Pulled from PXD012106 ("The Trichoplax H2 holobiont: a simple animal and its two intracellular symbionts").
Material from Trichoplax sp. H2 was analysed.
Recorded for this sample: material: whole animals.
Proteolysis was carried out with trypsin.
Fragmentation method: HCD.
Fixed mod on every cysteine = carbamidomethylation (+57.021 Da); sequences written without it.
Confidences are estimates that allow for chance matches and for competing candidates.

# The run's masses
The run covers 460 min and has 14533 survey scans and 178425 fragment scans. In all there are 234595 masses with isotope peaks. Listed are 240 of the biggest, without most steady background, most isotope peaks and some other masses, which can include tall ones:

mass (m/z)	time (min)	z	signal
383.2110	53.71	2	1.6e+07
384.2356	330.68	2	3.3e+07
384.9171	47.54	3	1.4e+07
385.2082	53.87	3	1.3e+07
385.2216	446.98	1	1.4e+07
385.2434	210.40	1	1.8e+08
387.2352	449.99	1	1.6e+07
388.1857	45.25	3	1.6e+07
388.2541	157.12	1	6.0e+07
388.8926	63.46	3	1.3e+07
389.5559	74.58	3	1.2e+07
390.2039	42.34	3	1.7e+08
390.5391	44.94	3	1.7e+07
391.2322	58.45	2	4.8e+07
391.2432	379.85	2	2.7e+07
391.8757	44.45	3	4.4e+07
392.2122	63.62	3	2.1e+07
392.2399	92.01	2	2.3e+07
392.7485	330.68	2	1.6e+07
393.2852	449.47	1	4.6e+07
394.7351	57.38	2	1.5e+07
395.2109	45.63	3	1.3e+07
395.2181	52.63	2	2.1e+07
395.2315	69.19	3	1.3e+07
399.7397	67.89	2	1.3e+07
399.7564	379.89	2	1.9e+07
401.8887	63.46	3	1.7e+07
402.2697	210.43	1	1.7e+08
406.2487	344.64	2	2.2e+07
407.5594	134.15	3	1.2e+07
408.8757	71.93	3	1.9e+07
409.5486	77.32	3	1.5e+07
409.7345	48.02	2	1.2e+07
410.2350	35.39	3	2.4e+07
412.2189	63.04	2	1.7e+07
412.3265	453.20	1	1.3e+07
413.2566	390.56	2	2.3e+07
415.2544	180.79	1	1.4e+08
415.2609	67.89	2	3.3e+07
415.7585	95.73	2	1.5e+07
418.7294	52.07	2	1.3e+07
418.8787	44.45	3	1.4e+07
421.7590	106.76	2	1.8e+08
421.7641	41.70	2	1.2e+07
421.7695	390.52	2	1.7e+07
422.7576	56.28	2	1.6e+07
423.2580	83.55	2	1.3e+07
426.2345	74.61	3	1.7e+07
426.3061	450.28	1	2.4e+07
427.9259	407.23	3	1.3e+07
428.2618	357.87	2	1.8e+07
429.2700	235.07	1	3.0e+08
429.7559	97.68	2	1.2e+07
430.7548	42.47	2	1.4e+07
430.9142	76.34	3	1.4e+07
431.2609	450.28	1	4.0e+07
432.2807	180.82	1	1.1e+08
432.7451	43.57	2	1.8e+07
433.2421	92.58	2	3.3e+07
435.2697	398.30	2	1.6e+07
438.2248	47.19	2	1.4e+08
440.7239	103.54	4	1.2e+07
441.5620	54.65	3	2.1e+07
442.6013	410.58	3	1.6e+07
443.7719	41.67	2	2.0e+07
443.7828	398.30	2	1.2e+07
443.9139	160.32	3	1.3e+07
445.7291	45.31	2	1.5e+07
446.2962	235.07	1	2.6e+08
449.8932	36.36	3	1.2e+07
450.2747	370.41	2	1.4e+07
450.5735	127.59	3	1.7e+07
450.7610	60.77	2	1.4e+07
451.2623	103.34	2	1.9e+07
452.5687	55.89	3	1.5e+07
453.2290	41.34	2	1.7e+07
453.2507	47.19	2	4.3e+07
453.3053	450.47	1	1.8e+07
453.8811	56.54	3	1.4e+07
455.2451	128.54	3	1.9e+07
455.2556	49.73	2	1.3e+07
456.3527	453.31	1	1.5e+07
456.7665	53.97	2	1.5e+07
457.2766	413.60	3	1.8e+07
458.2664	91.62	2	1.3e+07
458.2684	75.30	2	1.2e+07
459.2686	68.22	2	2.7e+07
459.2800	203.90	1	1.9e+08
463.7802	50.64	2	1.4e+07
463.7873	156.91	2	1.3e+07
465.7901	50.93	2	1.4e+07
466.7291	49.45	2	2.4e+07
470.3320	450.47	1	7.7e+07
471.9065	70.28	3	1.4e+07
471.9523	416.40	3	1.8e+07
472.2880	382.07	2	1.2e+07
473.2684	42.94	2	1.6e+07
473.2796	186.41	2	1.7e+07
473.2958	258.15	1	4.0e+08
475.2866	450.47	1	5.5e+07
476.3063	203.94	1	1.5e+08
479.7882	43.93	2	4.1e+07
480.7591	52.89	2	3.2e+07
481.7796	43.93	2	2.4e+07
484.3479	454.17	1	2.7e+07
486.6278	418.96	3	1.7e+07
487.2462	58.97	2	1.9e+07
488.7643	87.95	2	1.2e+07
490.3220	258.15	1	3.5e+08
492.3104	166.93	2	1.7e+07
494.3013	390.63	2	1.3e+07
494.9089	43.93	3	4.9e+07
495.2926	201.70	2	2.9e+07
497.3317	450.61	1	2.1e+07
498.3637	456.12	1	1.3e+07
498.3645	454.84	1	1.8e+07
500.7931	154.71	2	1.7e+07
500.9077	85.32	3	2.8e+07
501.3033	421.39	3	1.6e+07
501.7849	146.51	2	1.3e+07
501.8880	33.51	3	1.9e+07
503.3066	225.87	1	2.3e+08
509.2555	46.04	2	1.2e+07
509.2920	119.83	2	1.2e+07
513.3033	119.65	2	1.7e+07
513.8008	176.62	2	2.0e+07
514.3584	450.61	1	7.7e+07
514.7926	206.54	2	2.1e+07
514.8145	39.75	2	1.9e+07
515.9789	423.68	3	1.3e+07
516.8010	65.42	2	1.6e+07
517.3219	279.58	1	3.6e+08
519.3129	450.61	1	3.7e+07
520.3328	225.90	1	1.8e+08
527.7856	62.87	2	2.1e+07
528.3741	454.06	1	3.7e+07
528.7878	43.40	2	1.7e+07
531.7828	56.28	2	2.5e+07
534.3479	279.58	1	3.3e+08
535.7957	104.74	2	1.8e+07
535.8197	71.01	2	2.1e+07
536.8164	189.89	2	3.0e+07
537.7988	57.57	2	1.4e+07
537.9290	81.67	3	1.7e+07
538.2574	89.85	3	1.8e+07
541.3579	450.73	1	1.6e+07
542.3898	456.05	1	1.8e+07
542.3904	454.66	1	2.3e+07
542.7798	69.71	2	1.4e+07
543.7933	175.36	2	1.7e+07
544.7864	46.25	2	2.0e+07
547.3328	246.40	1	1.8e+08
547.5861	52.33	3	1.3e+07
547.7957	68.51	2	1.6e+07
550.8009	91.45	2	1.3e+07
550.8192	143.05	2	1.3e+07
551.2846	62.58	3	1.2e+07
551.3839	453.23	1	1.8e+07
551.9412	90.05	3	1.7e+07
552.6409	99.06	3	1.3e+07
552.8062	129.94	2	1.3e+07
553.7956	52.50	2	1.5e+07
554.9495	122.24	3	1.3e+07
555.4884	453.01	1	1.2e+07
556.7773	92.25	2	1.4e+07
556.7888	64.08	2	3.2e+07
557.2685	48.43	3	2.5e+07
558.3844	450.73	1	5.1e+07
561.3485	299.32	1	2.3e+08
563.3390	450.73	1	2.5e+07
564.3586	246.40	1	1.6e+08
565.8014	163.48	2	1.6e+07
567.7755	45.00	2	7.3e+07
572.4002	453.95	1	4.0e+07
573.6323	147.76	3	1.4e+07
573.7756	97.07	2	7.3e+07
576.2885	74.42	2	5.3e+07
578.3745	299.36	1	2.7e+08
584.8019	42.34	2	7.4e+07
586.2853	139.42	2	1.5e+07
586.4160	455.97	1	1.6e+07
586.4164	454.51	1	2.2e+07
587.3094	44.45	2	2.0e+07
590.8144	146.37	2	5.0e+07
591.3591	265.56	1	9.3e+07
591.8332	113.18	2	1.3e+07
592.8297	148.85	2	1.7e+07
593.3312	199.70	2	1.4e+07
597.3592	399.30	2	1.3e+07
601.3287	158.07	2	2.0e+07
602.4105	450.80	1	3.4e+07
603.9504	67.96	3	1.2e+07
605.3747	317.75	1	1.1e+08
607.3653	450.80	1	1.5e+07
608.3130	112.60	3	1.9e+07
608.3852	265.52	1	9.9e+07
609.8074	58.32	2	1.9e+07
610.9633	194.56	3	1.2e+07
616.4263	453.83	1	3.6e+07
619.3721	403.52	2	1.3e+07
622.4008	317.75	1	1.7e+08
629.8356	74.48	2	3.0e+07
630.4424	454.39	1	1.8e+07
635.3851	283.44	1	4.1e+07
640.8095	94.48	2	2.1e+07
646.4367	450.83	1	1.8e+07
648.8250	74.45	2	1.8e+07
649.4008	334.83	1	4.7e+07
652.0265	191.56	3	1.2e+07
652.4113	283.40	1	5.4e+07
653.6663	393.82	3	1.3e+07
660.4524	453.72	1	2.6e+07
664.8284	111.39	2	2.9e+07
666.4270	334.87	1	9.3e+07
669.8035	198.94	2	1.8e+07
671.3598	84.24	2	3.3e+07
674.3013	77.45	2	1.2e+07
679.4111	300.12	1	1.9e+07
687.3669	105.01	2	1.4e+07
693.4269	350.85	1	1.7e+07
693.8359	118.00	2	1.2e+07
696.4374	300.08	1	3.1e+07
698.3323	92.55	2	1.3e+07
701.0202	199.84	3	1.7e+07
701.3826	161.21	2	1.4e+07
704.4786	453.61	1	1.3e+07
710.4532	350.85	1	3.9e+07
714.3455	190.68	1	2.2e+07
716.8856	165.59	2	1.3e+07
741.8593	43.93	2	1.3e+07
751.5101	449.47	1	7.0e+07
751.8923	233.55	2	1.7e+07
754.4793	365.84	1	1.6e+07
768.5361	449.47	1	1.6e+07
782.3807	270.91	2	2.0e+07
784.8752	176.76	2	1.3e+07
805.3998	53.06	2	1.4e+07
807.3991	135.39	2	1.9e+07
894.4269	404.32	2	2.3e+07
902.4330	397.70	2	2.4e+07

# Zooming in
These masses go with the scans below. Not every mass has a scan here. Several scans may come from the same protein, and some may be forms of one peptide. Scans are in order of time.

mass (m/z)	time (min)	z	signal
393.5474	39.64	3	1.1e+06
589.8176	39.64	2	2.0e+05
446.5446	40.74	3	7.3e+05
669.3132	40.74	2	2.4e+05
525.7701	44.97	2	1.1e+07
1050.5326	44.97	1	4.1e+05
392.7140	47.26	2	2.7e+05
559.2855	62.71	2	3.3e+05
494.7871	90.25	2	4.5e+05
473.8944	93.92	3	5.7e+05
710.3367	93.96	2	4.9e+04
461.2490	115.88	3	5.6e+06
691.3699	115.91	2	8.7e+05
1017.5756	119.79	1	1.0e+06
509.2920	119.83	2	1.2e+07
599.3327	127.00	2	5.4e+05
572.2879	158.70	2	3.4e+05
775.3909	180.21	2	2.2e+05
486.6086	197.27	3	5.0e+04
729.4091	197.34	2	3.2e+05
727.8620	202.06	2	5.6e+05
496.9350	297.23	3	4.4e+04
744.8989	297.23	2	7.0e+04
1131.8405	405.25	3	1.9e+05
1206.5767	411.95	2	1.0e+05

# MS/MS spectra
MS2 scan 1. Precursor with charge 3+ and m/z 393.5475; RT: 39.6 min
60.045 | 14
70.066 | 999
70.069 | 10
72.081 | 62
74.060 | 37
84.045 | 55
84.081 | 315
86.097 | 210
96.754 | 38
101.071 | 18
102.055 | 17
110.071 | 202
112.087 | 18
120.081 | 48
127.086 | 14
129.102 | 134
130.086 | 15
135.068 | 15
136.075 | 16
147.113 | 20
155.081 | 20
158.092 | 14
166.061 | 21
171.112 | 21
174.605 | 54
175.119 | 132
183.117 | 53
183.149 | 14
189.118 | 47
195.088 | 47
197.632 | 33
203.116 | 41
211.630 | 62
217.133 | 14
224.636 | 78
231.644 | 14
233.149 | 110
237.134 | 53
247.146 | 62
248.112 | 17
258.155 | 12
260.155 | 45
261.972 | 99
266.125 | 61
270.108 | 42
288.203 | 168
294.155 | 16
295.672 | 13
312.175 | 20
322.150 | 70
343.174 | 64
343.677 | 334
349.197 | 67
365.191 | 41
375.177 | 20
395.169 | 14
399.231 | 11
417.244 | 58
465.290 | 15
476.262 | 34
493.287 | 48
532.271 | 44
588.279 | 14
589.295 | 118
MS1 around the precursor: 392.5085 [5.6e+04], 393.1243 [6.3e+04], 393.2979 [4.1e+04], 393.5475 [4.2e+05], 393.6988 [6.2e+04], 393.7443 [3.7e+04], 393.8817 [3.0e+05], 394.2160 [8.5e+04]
Fragment ions:
- 175.119: y1
- 288.203: y2
- 417.244: y3
- 532.271: y4
- 589.295: y5
- 343.677: y6²⁺
- 183.117: b3²⁺
- 211.630: b4²⁺
- 493.287: b5
- 247.146: b5²⁺
- 295.672: b6²⁺
- 158.092: y1-NH3
- 399.231: y3-H2O
- 174.605: b3-NH3²⁺
- 203.116: b4-NH3²⁺
- 476.262: b5-NH3
- 465.290: a5
- 127.086: PG-CO internal
- 155.081: PG internal
- 195.088: HG internal
- 237.134: VH internal
- 266.125: HGA internal
- 270.108: PGD internal
- 294.155: VHG internal
- 365.191: VHGA internal
- 70.066: imm. P
- 72.081: imm. V
- 84.045: imm. E-H2O
- 84.081: imm. K-NH3
- 86.097: imm. L/I
- 102.055: imm. E
- 110.071: imm. H
- 112.087: imm. R-NH3
Match: KVHGAPGDEIR, probability 99%

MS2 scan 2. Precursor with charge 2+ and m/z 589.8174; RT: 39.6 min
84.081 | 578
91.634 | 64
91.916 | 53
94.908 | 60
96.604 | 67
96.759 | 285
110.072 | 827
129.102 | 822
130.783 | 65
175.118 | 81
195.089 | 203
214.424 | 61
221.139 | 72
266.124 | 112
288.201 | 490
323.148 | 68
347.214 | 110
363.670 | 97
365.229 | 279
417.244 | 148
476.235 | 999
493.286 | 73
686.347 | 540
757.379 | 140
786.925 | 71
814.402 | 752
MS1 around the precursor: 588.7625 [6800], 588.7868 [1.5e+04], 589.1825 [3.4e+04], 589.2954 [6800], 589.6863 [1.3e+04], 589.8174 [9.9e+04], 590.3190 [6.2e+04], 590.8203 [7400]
Same neutral mass as scan 1, at another charge and at about the same time. The peaks in common include scan 1's b5, y1, y2 and y3.
Fragment ions:
- 175.118: y1
- 288.201: y2
- 417.244: y3
- 686.347: y6
- 757.379: y7
- 814.402: y8
- 476.235: y9²⁺
- 365.229: b3
- 493.286: b5
- 347.214: b3-H2O
- 195.089: HG internal
- 266.124: HGA internal
- 84.081: imm. K-NH3
- 110.072: imm. H
Match: KVHGAPGDEIR, probability 99%

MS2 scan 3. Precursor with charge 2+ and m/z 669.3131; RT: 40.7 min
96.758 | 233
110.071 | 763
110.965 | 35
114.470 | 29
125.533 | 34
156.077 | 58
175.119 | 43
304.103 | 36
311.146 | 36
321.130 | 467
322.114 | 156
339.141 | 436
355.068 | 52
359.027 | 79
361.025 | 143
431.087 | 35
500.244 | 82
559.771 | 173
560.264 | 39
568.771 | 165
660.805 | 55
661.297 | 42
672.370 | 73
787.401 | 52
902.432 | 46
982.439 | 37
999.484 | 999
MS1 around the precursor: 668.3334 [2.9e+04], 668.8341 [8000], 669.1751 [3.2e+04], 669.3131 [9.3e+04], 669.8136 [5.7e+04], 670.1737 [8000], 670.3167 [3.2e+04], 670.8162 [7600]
Fragment ions:
- 175.119: y1
- 672.370: y6
- 787.401: y7
- 902.432: y8
- 999.484: y9
- 500.244: y9²⁺
- 568.771: y10²⁺
- 339.141: b3
- 559.771: y10-H2O²⁺
- 560.264: y10-NH3²⁺
- 321.130: b3-H2O
- 322.114: b3-NH3
- 311.146: a3
- 660.805: precursor-NH3²⁺
- 110.071: imm. H
Match: SNHPDDLQAANR, probability 99%

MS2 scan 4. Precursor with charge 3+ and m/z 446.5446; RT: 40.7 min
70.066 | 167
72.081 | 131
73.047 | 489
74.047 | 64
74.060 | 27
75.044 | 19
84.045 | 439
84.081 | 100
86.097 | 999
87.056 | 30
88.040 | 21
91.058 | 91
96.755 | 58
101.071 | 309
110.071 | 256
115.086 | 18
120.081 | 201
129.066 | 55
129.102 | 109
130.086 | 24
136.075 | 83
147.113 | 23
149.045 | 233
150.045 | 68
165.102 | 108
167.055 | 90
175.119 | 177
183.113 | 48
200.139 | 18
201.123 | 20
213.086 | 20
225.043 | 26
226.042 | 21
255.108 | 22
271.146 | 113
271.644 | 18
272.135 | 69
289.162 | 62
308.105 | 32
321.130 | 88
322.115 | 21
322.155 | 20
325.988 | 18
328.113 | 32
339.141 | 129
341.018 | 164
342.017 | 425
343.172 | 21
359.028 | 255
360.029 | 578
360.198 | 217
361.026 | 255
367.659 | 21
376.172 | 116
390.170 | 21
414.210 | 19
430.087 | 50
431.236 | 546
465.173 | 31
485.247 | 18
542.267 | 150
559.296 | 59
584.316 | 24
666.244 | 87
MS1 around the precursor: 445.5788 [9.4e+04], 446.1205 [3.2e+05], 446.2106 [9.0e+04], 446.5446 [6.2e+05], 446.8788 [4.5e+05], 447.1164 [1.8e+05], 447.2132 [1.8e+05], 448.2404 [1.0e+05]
Fragment ions:
- 175.119: y1
- 289.162: y2
- 360.198: y3
- 431.236: y4
- 559.296: y5
- 339.141: b3
- 666.244: b6
- 390.170: b7²⁺
- 272.135: y2-NH3
- 343.172: y3-NH3
- 414.210: y4-NH3
- 542.267: y5-NH3
- 321.130: b3-H2O
- 322.115: b3-NH3
- 328.113: PDD internal
- 465.173: HPDD internal
- 70.066: imm. P
- 84.045: imm. Q-NH3
- 86.097: imm. L/I
- 87.056: imm. N
- 88.040: imm. D
- 101.071: imm. Q
- 110.071: imm. H
Match: SNHPDDLQAANR, probability 99%

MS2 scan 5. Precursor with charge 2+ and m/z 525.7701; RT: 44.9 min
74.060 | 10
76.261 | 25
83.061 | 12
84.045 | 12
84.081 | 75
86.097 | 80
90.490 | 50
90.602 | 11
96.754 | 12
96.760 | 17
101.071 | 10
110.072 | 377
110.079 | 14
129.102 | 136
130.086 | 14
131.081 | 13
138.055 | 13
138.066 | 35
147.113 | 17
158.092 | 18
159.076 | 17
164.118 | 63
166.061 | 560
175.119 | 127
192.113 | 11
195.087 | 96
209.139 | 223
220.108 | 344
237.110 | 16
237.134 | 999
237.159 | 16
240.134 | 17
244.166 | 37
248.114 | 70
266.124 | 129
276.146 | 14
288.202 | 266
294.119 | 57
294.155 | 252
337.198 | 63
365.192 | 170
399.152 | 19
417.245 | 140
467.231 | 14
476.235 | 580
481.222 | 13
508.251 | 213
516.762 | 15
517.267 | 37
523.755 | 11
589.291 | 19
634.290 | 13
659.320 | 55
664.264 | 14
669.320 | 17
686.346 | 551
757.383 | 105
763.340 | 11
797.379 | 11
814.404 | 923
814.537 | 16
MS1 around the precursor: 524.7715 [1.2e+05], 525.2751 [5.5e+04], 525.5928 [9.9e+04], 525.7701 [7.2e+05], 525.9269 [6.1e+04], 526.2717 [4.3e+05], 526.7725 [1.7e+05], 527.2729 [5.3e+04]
Relative to scan 2, the neutral mass is about 128.09 Da lighter. The peaks in common include scan 2's y1, y2, y3, y6, y7, y8 and y9²⁺. Moved by the same mass: that scan's b3 to 237.134 (b2 here), b5 to 365.192 (b4 here).
Fragment ions:
- 175.119: y1
- 288.202: y2
- 417.245: y3
- 589.291: y5
- 686.346: y6
- 757.383: y7
- 814.404: y8
- 476.235: y9²⁺
- 237.134: b2
- 294.155: b3
- 365.192: b4
- 634.290: b7
- 763.340: b8
- 158.092: y1-NH3
- 669.320: y6-NH3
- 797.379: y8-NH3
- 467.231: y9-H2O²⁺
- 276.146: b3-H2O
- 209.139: a2
- 337.198: a4
- 516.762: precursor-H2O²⁺
- 195.087: HG internal
- 266.124: HGA internal
- 399.152: PGDE internal
- 84.045: imm. E-H2O
- 86.097: imm. L/I
- 110.072: imm. H
Match: VHGAPGDEIR, probability 99%

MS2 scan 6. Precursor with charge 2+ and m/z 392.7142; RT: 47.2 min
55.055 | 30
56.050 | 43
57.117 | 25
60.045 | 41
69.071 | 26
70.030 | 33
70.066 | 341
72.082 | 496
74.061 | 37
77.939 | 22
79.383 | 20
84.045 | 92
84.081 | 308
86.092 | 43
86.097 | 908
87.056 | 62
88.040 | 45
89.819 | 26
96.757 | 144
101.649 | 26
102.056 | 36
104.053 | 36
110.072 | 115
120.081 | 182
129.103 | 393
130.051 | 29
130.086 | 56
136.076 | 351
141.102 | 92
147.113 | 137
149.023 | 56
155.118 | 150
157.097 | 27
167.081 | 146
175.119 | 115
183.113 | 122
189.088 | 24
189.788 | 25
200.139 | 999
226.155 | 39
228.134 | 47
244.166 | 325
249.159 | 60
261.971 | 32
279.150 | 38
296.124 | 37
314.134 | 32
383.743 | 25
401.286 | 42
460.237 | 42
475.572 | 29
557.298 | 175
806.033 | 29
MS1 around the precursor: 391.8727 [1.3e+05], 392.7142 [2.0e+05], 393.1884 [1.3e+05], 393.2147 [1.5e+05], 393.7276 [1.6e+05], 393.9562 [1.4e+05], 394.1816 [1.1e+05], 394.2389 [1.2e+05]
Fragment ions:
- 147.113: y1
- 244.166: y2
- 460.237: y4
- 557.298: y5
- 279.150: y5²⁺
- 228.134: b2
- 129.103: y1-H2O
- 130.086: y1-NH3
- 226.155: y2-H2O
- 87.056: a1
- 200.139: a2
- 296.124: PSE-H2O internal
- 314.134: PSE internal
- 60.045: imm. S
- 70.066: imm. P
- 84.045: imm. E-H2O
- 84.081: imm. K-NH3
- 86.097: imm. L/I
- 102.056: imm. E
Match: NIPSEPK, probability 55%

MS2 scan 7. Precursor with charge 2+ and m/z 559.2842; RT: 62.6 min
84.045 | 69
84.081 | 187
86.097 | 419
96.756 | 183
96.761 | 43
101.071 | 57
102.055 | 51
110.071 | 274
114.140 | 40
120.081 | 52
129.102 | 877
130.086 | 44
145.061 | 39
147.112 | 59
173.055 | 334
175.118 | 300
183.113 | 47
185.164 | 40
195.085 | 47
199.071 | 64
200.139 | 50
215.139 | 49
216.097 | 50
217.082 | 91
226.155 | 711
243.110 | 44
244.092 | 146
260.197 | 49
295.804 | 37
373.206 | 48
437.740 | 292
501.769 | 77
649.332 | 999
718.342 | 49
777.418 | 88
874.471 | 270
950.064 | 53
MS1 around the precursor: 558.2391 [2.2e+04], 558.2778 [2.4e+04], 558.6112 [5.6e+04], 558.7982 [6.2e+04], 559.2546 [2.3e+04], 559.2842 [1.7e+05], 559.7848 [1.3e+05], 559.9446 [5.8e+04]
Fragment ions:
- 175.118: y1
- 649.332: y5
- 777.418: y6
- 874.471: y7
- 437.740: y7²⁺
- 501.769: y9²⁺
- 173.055: b2
- 244.092: b3
- 145.061: a2
- 216.097: a3
- 226.155: PK internal
- 84.045: imm. E-H2O
- 84.081: imm. K-NH3
- 102.055: imm. E
- 120.081: imm. F
Match: DGAPKPTFER, probability 90%

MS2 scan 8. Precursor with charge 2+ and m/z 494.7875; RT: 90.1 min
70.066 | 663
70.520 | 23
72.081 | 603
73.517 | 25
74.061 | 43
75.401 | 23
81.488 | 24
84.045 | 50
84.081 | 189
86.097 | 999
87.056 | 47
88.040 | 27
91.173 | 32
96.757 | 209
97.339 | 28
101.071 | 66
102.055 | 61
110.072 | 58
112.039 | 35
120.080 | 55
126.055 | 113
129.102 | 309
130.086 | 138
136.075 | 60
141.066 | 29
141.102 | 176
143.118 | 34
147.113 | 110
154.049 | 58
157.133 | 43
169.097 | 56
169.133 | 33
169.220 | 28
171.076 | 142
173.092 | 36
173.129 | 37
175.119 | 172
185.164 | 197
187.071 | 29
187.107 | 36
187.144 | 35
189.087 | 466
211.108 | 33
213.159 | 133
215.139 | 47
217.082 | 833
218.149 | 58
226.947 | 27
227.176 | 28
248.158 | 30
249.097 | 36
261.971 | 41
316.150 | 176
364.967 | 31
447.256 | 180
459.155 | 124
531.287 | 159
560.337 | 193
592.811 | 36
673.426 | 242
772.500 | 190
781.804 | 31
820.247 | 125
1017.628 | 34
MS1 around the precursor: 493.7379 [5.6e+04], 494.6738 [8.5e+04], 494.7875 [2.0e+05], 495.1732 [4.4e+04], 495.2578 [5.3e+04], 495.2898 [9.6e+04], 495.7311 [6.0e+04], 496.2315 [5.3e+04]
Fragment ions:
- 147.113: y1
- 218.149: y2
- 447.256: y4
- 560.337: y5
- 673.426: y6
- 772.500: y7
- 217.082: b2
- 316.150: b3
- 129.102: y1-H2O
- 130.086: y1-NH3
- 189.087: a2
- 185.164: VL-CO internal
- 187.144: LT-CO internal
- 213.159: VL internal
- 215.139: LT internal
- 227.176: LL internal
- 72.081: imm. V
- 74.061: imm. T
- 84.045: imm. E-H2O
- 84.081: imm. K-NH3
- 86.097: imm. L/I
- 101.071: imm. Q
- 102.055: imm. E
Match: SEVLLTQAK, probability 99%

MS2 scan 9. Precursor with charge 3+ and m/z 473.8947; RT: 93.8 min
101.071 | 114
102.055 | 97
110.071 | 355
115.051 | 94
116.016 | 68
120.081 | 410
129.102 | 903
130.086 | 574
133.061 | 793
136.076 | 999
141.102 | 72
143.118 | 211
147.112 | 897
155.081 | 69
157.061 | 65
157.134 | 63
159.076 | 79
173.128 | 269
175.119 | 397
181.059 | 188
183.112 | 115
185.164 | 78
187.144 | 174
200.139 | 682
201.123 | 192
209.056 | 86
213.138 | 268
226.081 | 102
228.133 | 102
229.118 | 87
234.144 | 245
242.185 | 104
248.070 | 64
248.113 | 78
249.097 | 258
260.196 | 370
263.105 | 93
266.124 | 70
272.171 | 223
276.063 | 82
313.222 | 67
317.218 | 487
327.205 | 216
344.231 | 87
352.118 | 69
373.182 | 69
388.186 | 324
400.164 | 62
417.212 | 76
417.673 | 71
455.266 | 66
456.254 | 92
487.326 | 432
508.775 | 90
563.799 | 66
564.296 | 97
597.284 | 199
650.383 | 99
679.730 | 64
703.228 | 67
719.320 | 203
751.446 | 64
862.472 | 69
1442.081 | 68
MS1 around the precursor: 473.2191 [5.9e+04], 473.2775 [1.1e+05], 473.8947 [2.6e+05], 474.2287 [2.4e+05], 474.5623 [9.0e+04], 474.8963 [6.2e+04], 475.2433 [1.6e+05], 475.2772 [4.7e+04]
Fragment ions:
- 147.112: y1
- 260.196: y2
- 317.218: y3
- 487.326: y5
- 650.383: y6
- 751.446: y7
- 508.775: y9²⁺
- 276.063: b2
- 129.102: y1-H2O
- 130.086: y1-NH3
- 242.185: y2-H2O
- 862.472: y8-NH3
- 563.799: y10-H2O²⁺
- 564.296: y10-NH3²⁺
- 248.070: a2
- 228.133: GIG internal
- 101.071: imm. Q
- 110.071: imm. H
- 136.076: imm. Y
Match: DCQHQTYGIGIK, probability 99%

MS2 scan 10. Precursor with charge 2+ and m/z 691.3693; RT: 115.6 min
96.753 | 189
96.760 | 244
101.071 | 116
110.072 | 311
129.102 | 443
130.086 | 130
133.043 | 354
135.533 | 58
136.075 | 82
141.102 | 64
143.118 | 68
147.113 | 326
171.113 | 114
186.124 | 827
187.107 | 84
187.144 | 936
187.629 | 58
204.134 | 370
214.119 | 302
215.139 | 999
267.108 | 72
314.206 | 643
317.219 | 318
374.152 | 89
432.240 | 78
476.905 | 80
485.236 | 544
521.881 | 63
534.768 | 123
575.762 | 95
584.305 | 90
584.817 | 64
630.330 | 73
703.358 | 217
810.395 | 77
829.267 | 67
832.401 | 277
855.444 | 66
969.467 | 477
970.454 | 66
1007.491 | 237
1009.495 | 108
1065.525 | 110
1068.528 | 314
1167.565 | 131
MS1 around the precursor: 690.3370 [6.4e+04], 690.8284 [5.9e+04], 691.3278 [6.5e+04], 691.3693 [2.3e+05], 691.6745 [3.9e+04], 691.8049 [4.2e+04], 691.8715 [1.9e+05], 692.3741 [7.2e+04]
Fragment ions:
- 147.113: y1
- 204.134: y2
- 317.219: y3
- 432.240: y4
- 703.358: y7
- 832.401: y8
- 969.467: y9
- 485.236: y9²⁺
- 1068.528: y10
- 534.768: y10²⁺
- 584.305: y11²⁺
- 215.139: b2
- 314.206: b3
- 1065.525: b10
- 129.102: y1-H2O
- 130.086: y1-NH3
- 186.124: y2-H2O
- 187.107: y2-NH3
- 187.144: a2
- 143.118: LG-CO internal
- 171.113: LG internal
- 267.108: HE internal
- 110.072: imm. H
Match: TIVVHEGVDDLGK, probability 99%

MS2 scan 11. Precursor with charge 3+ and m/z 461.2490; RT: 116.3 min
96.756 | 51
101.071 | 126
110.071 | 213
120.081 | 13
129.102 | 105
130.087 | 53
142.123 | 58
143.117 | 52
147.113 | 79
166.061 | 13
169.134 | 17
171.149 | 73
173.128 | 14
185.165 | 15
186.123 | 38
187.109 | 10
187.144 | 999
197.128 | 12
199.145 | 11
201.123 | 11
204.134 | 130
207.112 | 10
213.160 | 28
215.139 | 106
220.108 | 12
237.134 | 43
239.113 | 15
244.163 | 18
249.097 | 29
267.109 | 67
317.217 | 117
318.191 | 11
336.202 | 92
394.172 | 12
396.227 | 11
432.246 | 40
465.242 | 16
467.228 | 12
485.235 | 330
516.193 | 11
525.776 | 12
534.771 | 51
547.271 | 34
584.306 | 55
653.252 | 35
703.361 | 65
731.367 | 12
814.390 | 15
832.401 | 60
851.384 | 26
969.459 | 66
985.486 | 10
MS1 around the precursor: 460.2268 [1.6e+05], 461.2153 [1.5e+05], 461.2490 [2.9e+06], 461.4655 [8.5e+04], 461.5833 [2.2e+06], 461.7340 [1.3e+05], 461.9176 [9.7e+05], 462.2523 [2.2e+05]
Same neutral mass as scan 10, at another charge. Recurring here: that scan's y3, y4, y7, y8, y9, y9²⁺, y10²⁺ and y11²⁺.
Fragment ions:
- 147.113: y1
- 204.134: y2
- 317.217: y3
- 432.246: y4
- 547.271: y5
- 703.361: y7
- 832.401: y8
- 969.459: y9
- 485.235: y9²⁺
- 534.771: y10²⁺
- 584.306: y11²⁺
- 215.139: b2
- 129.102: y1-H2O
- 130.087: y1-NH3
- 186.123: y2-H2O
- 187.109: y2-NH3
- 814.390: y8-H2O
- 197.128: b2-H2O
- 187.144: a2
- 171.149: VV-CO internal
- 185.165: IV-CO internal
- 199.145: VV internal
- 213.160: IV internal
- 237.134: VH internal
- 239.113: HE-CO internal
- 249.097: HE-H2O internal
- 267.109: HE internal
- 336.202: VVH internal
- 465.242: VVHE internal
- 110.071: imm. H
Match: TIVVHEGVDDLGK, probability 99%

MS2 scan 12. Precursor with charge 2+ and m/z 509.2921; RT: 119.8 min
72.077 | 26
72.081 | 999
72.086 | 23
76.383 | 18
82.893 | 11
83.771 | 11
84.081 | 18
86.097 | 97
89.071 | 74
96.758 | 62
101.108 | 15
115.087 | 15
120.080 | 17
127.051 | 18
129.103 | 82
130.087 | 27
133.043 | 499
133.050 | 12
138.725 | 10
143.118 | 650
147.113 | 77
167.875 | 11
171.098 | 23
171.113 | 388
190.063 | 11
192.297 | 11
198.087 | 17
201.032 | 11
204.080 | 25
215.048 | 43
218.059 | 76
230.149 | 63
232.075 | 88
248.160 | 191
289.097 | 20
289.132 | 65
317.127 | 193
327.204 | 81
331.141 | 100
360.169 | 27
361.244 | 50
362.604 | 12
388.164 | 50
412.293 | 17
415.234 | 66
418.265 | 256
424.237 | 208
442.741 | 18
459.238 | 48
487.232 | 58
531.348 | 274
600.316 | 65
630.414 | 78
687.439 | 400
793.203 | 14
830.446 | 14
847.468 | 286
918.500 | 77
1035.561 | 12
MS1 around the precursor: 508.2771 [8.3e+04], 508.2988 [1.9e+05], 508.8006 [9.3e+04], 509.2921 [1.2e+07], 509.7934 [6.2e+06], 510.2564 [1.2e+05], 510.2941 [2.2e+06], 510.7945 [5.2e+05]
Fragment ions:
- 147.113: y1
- 248.160: y2
- 361.244: y3
- 418.265: y4
- 531.348: y5
- 630.414: y6
- 687.439: y7
- 847.468: y8
- 424.237: y8²⁺
- 918.500: y9
- 171.113: b2
- 331.141: b3
- 388.164: b4
- 487.232: b5
- 600.316: b6
- 129.103: y1-H2O
- 130.087: y1-NH3
- 230.149: y2-H2O
- 830.446: y8-NH3
- 415.234: y8-H2O²⁺
- 143.118: a2
- 360.169: a4
- 459.238: a5
- 190.063: CG-CO internal
- 204.080: AC-CO internal
- 218.059: CG internal
- 232.075: AC internal
- 289.097: ACG internal
- 317.127: CGV internal
- 327.204: GVIG internal
- 72.081: imm. V
- 84.081: imm. K-NH3
- 86.097: imm. L/I
- 101.108: imm. K
- 133.043: imm. C(cam)
Match: VACGVIGITK, probability 99%

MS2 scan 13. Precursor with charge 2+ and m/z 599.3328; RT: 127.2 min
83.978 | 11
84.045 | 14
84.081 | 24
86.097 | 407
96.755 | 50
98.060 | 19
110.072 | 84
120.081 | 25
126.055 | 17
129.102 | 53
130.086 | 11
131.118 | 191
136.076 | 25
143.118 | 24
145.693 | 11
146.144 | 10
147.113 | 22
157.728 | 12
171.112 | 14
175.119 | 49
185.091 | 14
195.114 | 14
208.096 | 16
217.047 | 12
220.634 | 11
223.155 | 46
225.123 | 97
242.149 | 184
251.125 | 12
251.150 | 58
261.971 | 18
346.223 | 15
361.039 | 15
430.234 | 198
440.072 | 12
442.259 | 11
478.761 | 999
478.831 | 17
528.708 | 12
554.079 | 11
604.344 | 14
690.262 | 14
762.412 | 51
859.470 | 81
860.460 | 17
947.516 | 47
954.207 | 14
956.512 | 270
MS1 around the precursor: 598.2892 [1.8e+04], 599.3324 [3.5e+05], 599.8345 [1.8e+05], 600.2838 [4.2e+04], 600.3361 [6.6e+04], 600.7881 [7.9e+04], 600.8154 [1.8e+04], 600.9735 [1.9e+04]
Fragment ions:
- 175.119: y1
- 604.344: y6
- 762.412: y8
- 859.470: y9
- 430.234: y9²⁺
- 956.512: y10
- 478.761: y10²⁺
- 242.149: b2
- 225.123: b2-NH3
- 185.091: PS internal
- 195.114: PP internal
- 84.045: imm. Q-NH3
- 86.097: imm. L/I
Match: LQPPSASSLAAR, probability 90%

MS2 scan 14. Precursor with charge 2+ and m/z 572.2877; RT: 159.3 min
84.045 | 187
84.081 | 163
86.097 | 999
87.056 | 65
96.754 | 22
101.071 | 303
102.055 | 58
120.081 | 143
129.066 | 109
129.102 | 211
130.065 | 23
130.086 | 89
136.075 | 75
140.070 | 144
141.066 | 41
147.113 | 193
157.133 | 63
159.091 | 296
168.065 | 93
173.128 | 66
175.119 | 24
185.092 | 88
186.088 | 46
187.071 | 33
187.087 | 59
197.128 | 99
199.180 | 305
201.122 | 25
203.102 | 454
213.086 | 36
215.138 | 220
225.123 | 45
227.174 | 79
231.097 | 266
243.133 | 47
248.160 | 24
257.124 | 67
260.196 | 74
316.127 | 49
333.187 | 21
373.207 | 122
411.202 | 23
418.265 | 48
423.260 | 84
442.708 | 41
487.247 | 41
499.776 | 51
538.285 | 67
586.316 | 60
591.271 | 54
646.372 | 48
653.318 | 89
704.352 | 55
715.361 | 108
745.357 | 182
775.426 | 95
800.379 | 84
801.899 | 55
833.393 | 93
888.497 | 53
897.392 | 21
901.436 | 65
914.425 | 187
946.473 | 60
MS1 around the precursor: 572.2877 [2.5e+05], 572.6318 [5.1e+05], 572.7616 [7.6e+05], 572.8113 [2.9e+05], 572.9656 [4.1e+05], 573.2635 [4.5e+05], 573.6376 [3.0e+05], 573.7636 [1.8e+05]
Fragment ions:
- 147.113: y1
- 373.207: y3
- 487.247: y4
- 586.316: y5
- 715.361: y6
- 901.436: y7
- 243.133: b2
- 129.102: y1-H2O
- 130.086: y1-NH3
- 442.708: y7-NH3²⁺
- 225.123: b2-H2O
- 411.202: b3-H2O
- 102.055: a1
- 215.138: a2
- 84.045: imm. E-H2O
- 84.081: imm. K-NH3
- 86.097: imm. L/I
- 87.056: imm. N
- 159.091: imm. W
Match: ELWEVNPEK, probability 99%
Another precursor seems to contribute: ILGQDDKIELEETGR (3+, m/z 572.63): y1 175.119, b2 227.174, y3 333.187, y5 591.271, y6 704.352, y7 833.393

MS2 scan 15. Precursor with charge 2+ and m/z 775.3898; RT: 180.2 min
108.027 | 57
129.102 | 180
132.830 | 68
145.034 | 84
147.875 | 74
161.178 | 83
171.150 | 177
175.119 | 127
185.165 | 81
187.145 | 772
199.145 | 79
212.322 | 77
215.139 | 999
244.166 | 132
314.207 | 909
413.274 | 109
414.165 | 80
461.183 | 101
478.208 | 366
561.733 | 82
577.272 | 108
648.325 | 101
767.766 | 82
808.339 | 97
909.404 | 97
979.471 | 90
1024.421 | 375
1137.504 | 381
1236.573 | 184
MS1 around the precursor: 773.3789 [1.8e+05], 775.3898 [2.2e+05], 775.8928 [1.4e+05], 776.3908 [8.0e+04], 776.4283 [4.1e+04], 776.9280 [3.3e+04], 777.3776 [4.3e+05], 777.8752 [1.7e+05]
Fragment ions:
- 478.208: y4
- 577.272: y5
- 808.339: y7
- 909.404: y8
- 1024.421: y9
- 1137.504: y10
- 1236.573: y11
- 215.139: b2
- 314.207: b3
- 413.274: b4
- 129.102: y1-H2O
- 461.183: y4-NH3
- 187.145: a2
- 171.150: VV-CO internal
- 199.145: VV internal
Match: TIVVLDTCAVNCGK, probability 99%

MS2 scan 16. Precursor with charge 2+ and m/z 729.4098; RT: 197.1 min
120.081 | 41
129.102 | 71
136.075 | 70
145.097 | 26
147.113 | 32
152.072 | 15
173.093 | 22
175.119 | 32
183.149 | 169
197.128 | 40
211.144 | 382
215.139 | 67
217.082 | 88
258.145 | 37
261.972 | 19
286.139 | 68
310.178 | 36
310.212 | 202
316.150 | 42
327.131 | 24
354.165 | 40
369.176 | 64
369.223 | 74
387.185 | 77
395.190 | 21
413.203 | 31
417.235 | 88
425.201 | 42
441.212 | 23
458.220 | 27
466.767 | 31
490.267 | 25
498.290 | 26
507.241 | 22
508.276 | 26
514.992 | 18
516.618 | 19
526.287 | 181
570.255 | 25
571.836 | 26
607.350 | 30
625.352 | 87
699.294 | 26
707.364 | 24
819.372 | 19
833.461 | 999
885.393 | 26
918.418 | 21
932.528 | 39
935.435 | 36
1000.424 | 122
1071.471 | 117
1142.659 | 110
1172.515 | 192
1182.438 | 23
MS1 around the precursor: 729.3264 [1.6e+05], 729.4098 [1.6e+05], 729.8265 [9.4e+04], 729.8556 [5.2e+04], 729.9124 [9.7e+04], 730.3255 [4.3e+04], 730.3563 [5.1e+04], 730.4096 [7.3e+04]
Fragment ions:
- 175.119: y1
- 369.223: y3
- 833.461: y9
- 417.235: y9²⁺
- 932.528: y10
- 466.767: y10²⁺
- 1142.659: y12
- 571.836: y12²⁺
- 217.082: b2
- 316.150: b3
- 413.203: b4
- 526.287: b5
- 625.352: b6
- 395.190: b4-H2O
- 508.276: b5-H2O
- 607.350: b6-H2O
- 498.290: a5
- 183.149: PL-CO internal
- 197.128: VP internal
- 211.144: PL internal
- 310.212: VPL internal
Match: TDVPLVPGPAAAPPR, probability 99%

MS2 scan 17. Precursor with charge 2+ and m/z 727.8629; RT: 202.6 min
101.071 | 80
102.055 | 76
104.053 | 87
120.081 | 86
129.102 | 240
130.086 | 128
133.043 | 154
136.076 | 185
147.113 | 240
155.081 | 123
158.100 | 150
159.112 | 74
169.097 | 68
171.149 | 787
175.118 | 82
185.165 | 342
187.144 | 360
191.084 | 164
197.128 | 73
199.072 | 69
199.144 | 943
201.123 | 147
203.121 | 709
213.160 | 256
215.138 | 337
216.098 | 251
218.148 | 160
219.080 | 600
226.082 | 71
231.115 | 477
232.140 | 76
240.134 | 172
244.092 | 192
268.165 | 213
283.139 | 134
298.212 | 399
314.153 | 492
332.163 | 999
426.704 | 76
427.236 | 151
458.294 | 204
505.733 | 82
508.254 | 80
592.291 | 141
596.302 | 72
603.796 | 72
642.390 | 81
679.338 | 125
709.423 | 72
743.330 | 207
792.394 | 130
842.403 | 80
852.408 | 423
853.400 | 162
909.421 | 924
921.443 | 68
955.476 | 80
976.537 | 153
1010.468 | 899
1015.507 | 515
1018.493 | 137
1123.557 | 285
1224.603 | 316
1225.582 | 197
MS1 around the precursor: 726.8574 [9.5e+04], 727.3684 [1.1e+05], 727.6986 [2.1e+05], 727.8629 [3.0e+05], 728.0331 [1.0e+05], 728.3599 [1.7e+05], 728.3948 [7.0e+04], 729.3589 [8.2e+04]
Fragment ions:
- 175.118: y1
- 232.140: y2
- 592.291: y5
- 852.408: y7
- 426.704: y7²⁺
- 909.421: y8
- 1010.468: y9
- 505.733: y9²⁺
- 1123.557: y10
- 1224.603: y11
- 231.115: b2
- 332.163: b3
- 603.796: y11-H2O²⁺
- 314.153: b3-H2O
- 427.236: b4-H2O
- 203.121: a2
- 155.081: GP internal
- 187.144: TL-CO internal
- 197.128: TL-H2O internal
- 201.123: VT internal
- 215.138: TL internal
- 104.053: imm. M
- 133.043: imm. C(cam)
- 136.076: imm. Y
Match: MVTLTGPYSCIGR, probability 99%

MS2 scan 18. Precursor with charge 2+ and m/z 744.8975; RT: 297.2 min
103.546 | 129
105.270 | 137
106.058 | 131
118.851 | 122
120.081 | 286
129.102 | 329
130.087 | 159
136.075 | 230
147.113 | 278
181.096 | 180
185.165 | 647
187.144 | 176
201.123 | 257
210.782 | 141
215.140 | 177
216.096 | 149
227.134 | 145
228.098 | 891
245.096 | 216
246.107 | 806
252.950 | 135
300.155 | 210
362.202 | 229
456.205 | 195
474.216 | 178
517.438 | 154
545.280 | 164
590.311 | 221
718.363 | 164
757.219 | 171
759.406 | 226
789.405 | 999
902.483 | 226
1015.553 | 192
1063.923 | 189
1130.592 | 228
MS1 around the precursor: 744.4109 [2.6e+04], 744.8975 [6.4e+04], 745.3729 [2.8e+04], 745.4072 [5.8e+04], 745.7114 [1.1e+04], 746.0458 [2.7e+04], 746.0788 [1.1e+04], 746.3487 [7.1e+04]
Fragment ions:
- 147.113: y1
- 362.202: y3
- 590.311: y5
- 718.363: y6
- 789.405: y7
- 902.483: y8
- 1015.553: y9
- 1130.592: y10
- 246.107: b3
- 474.216: b5
- 129.102: y1-H2O
- 130.087: y1-NH3
- 228.098: b3-H2O
- 456.205: b5-H2O
- 216.096: TN internal
- 300.155: ALD internal
Match: SSALDLLAQLDTNK, probability 99%

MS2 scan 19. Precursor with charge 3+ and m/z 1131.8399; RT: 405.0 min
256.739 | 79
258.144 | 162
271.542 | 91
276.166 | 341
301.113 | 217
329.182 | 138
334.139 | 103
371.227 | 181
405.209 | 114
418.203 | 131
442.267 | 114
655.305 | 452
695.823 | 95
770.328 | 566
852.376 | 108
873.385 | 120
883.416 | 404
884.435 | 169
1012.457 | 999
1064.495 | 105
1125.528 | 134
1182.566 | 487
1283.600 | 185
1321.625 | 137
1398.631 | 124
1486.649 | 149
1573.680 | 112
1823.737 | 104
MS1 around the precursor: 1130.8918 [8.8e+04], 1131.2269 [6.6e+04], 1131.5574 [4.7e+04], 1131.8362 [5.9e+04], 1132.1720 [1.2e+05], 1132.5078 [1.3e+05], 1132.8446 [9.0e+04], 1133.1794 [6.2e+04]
Fragment ions:
- 276.166: y2
- 405.209: y3
- 655.305: y5
- 770.328: y6
- 883.416: y7
- 1012.457: y8
- 1125.528: y9
- 1182.566: y10
- 1283.600: y11
- 1398.631: y12
- 258.144: b3
- 371.227: b4
- 442.267: b5
- 301.113: AND internal
- 334.139: AFD internal
Match: SGIIAAECAFDAIANDMASSDTGIEIDSYETR, probability 90%

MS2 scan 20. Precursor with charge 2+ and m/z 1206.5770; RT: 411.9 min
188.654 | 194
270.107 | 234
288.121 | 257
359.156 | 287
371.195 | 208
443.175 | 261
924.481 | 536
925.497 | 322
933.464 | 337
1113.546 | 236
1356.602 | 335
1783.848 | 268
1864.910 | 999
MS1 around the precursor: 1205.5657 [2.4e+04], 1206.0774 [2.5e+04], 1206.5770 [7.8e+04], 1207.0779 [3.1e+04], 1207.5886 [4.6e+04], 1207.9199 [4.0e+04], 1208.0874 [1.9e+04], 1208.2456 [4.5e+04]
Fragment ions:
- 924.481: y8
- 1864.910: y16
- 288.121: b3
- 359.156: b4
- 270.107: b3-H2O
- 443.175: PTED internal
Match: ATDASTPTEDWQAIMTFVEAVK with an M+1 precursor, probability 60%

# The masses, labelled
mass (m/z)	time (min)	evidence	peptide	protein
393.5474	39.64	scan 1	KVHGAPGDEIR	Superoxide dismutase [Cu-Zn] (B3S9R7)
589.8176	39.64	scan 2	KVHGAPGDEIR	Superoxide dismutase [Cu-Zn] (B3S9R7)
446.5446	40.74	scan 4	SNHPDDLQAANR	VHS domain-containing protein (B3RMR6)
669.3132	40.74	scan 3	SNHPDDLQAANR	VHS domain-containing protein (B3RMR6)
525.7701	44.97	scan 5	VHGAPGDEIR	Superoxide dismutase [Cu-Zn] (B3S9R7)
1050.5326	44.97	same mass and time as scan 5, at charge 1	VHGAPGDEIR	Superoxide dismutase [Cu-Zn] (B3S9R7)
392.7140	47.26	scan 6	NIPSEPK (uncertain)	VHS domain-containing protein (B3RMR6), if the peptide is right
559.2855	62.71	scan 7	DGAPKPTFER	Electron transfer flavoprotein-ubiquinone oxidoreductase (B3RXW8)
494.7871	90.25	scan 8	SEVLLTQAK	VHS domain-containing protein (B3RMR6)
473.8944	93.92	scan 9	DCQHQTYGIGIK	Electron transfer flavoprotein-ubiquinone oxidoreductase (B3RXW8)
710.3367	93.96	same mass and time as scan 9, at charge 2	DCQHQTYGIGIK	Electron transfer flavoprotein-ubiquinone oxidoreductase (B3RXW8)
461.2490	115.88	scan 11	TIVVHEGVDDLGK	Superoxide dismutase [Cu-Zn] (B3S9R7)
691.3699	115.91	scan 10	TIVVHEGVDDLGK	Superoxide dismutase [Cu-Zn] (B3S9R7)
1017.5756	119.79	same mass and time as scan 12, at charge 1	VACGVIGITK	Superoxide dismutase [Cu-Zn] (B3S9R7)
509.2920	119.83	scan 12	VACGVIGITK	Superoxide dismutase [Cu-Zn] (B3S9R7)
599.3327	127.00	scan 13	LQPPSASSLAAR	VHS domain-containing protein (B3RMR6)
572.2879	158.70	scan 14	ELWEVNPEK	Electron transfer flavoprotein-ubiquinone oxidoreductase (B3RXW8)
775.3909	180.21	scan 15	TIVVLDTCAVNCGK	VHS domain-containing protein (B3RMR6)
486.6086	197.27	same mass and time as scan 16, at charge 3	TDVPLVPGPAAAPPR	VHS domain-containing protein (B3RMR6)
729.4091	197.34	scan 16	TDVPLVPGPAAAPPR	VHS domain-containing protein (B3RMR6)
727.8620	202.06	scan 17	MVTLTGPYSCIGR	Superoxide dismutase [Cu-Zn] (B3S9R7)
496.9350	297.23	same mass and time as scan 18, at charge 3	SSALDLLAQLDTNK	VHS domain-containing protein (B3RMR6)
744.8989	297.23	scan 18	SSALDLLAQLDTNK	VHS domain-containing protein (B3RMR6)
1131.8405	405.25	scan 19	SGIIAAECAFDAIANDMASSDTGIEIDSYETR	Electron transfer flavoprotein-ubiquinone oxidoreductase (B3RXW8)
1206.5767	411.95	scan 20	ATDASTPTEDWQAIMTFVEAVK with an M+1 precursor (uncertain)	VHS domain-containing protein (B3RMR6), if the peptide is right

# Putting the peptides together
- Scans 1, 2, 5, 10, 11, 12 and 17: 5 peptides of Superoxide dismutase [Cu-Zn] (TRIADDRAFT_38351, B3S9R7, Trichoplax adhaerens). These scans cover residues 69-79, 103-128 and 144-153 of its 154 residues.
- Scans 3, 4, 8, 13, 15, 16 and 18: 6 peptides of VHS domain-containing protein (TRIADDRAFT_52898, B3RMR6, Trichoplax adhaerens). These scans cover residues 71-84, 197-208, 322-345, 518-531 and 634-645 of its 700 residues. Scans 6 and 20 may belong here too.
- Scans 7, 9, 14 and 19: 4 peptides of Electron transfer flavoprotein-ubiquinone oxidoreductase (TRIADDRAFT_56357, B3RXW8, Trichoplax adhaerens). These scans cover residues 220-229, 261-281 and 402-433 of its 610 residues.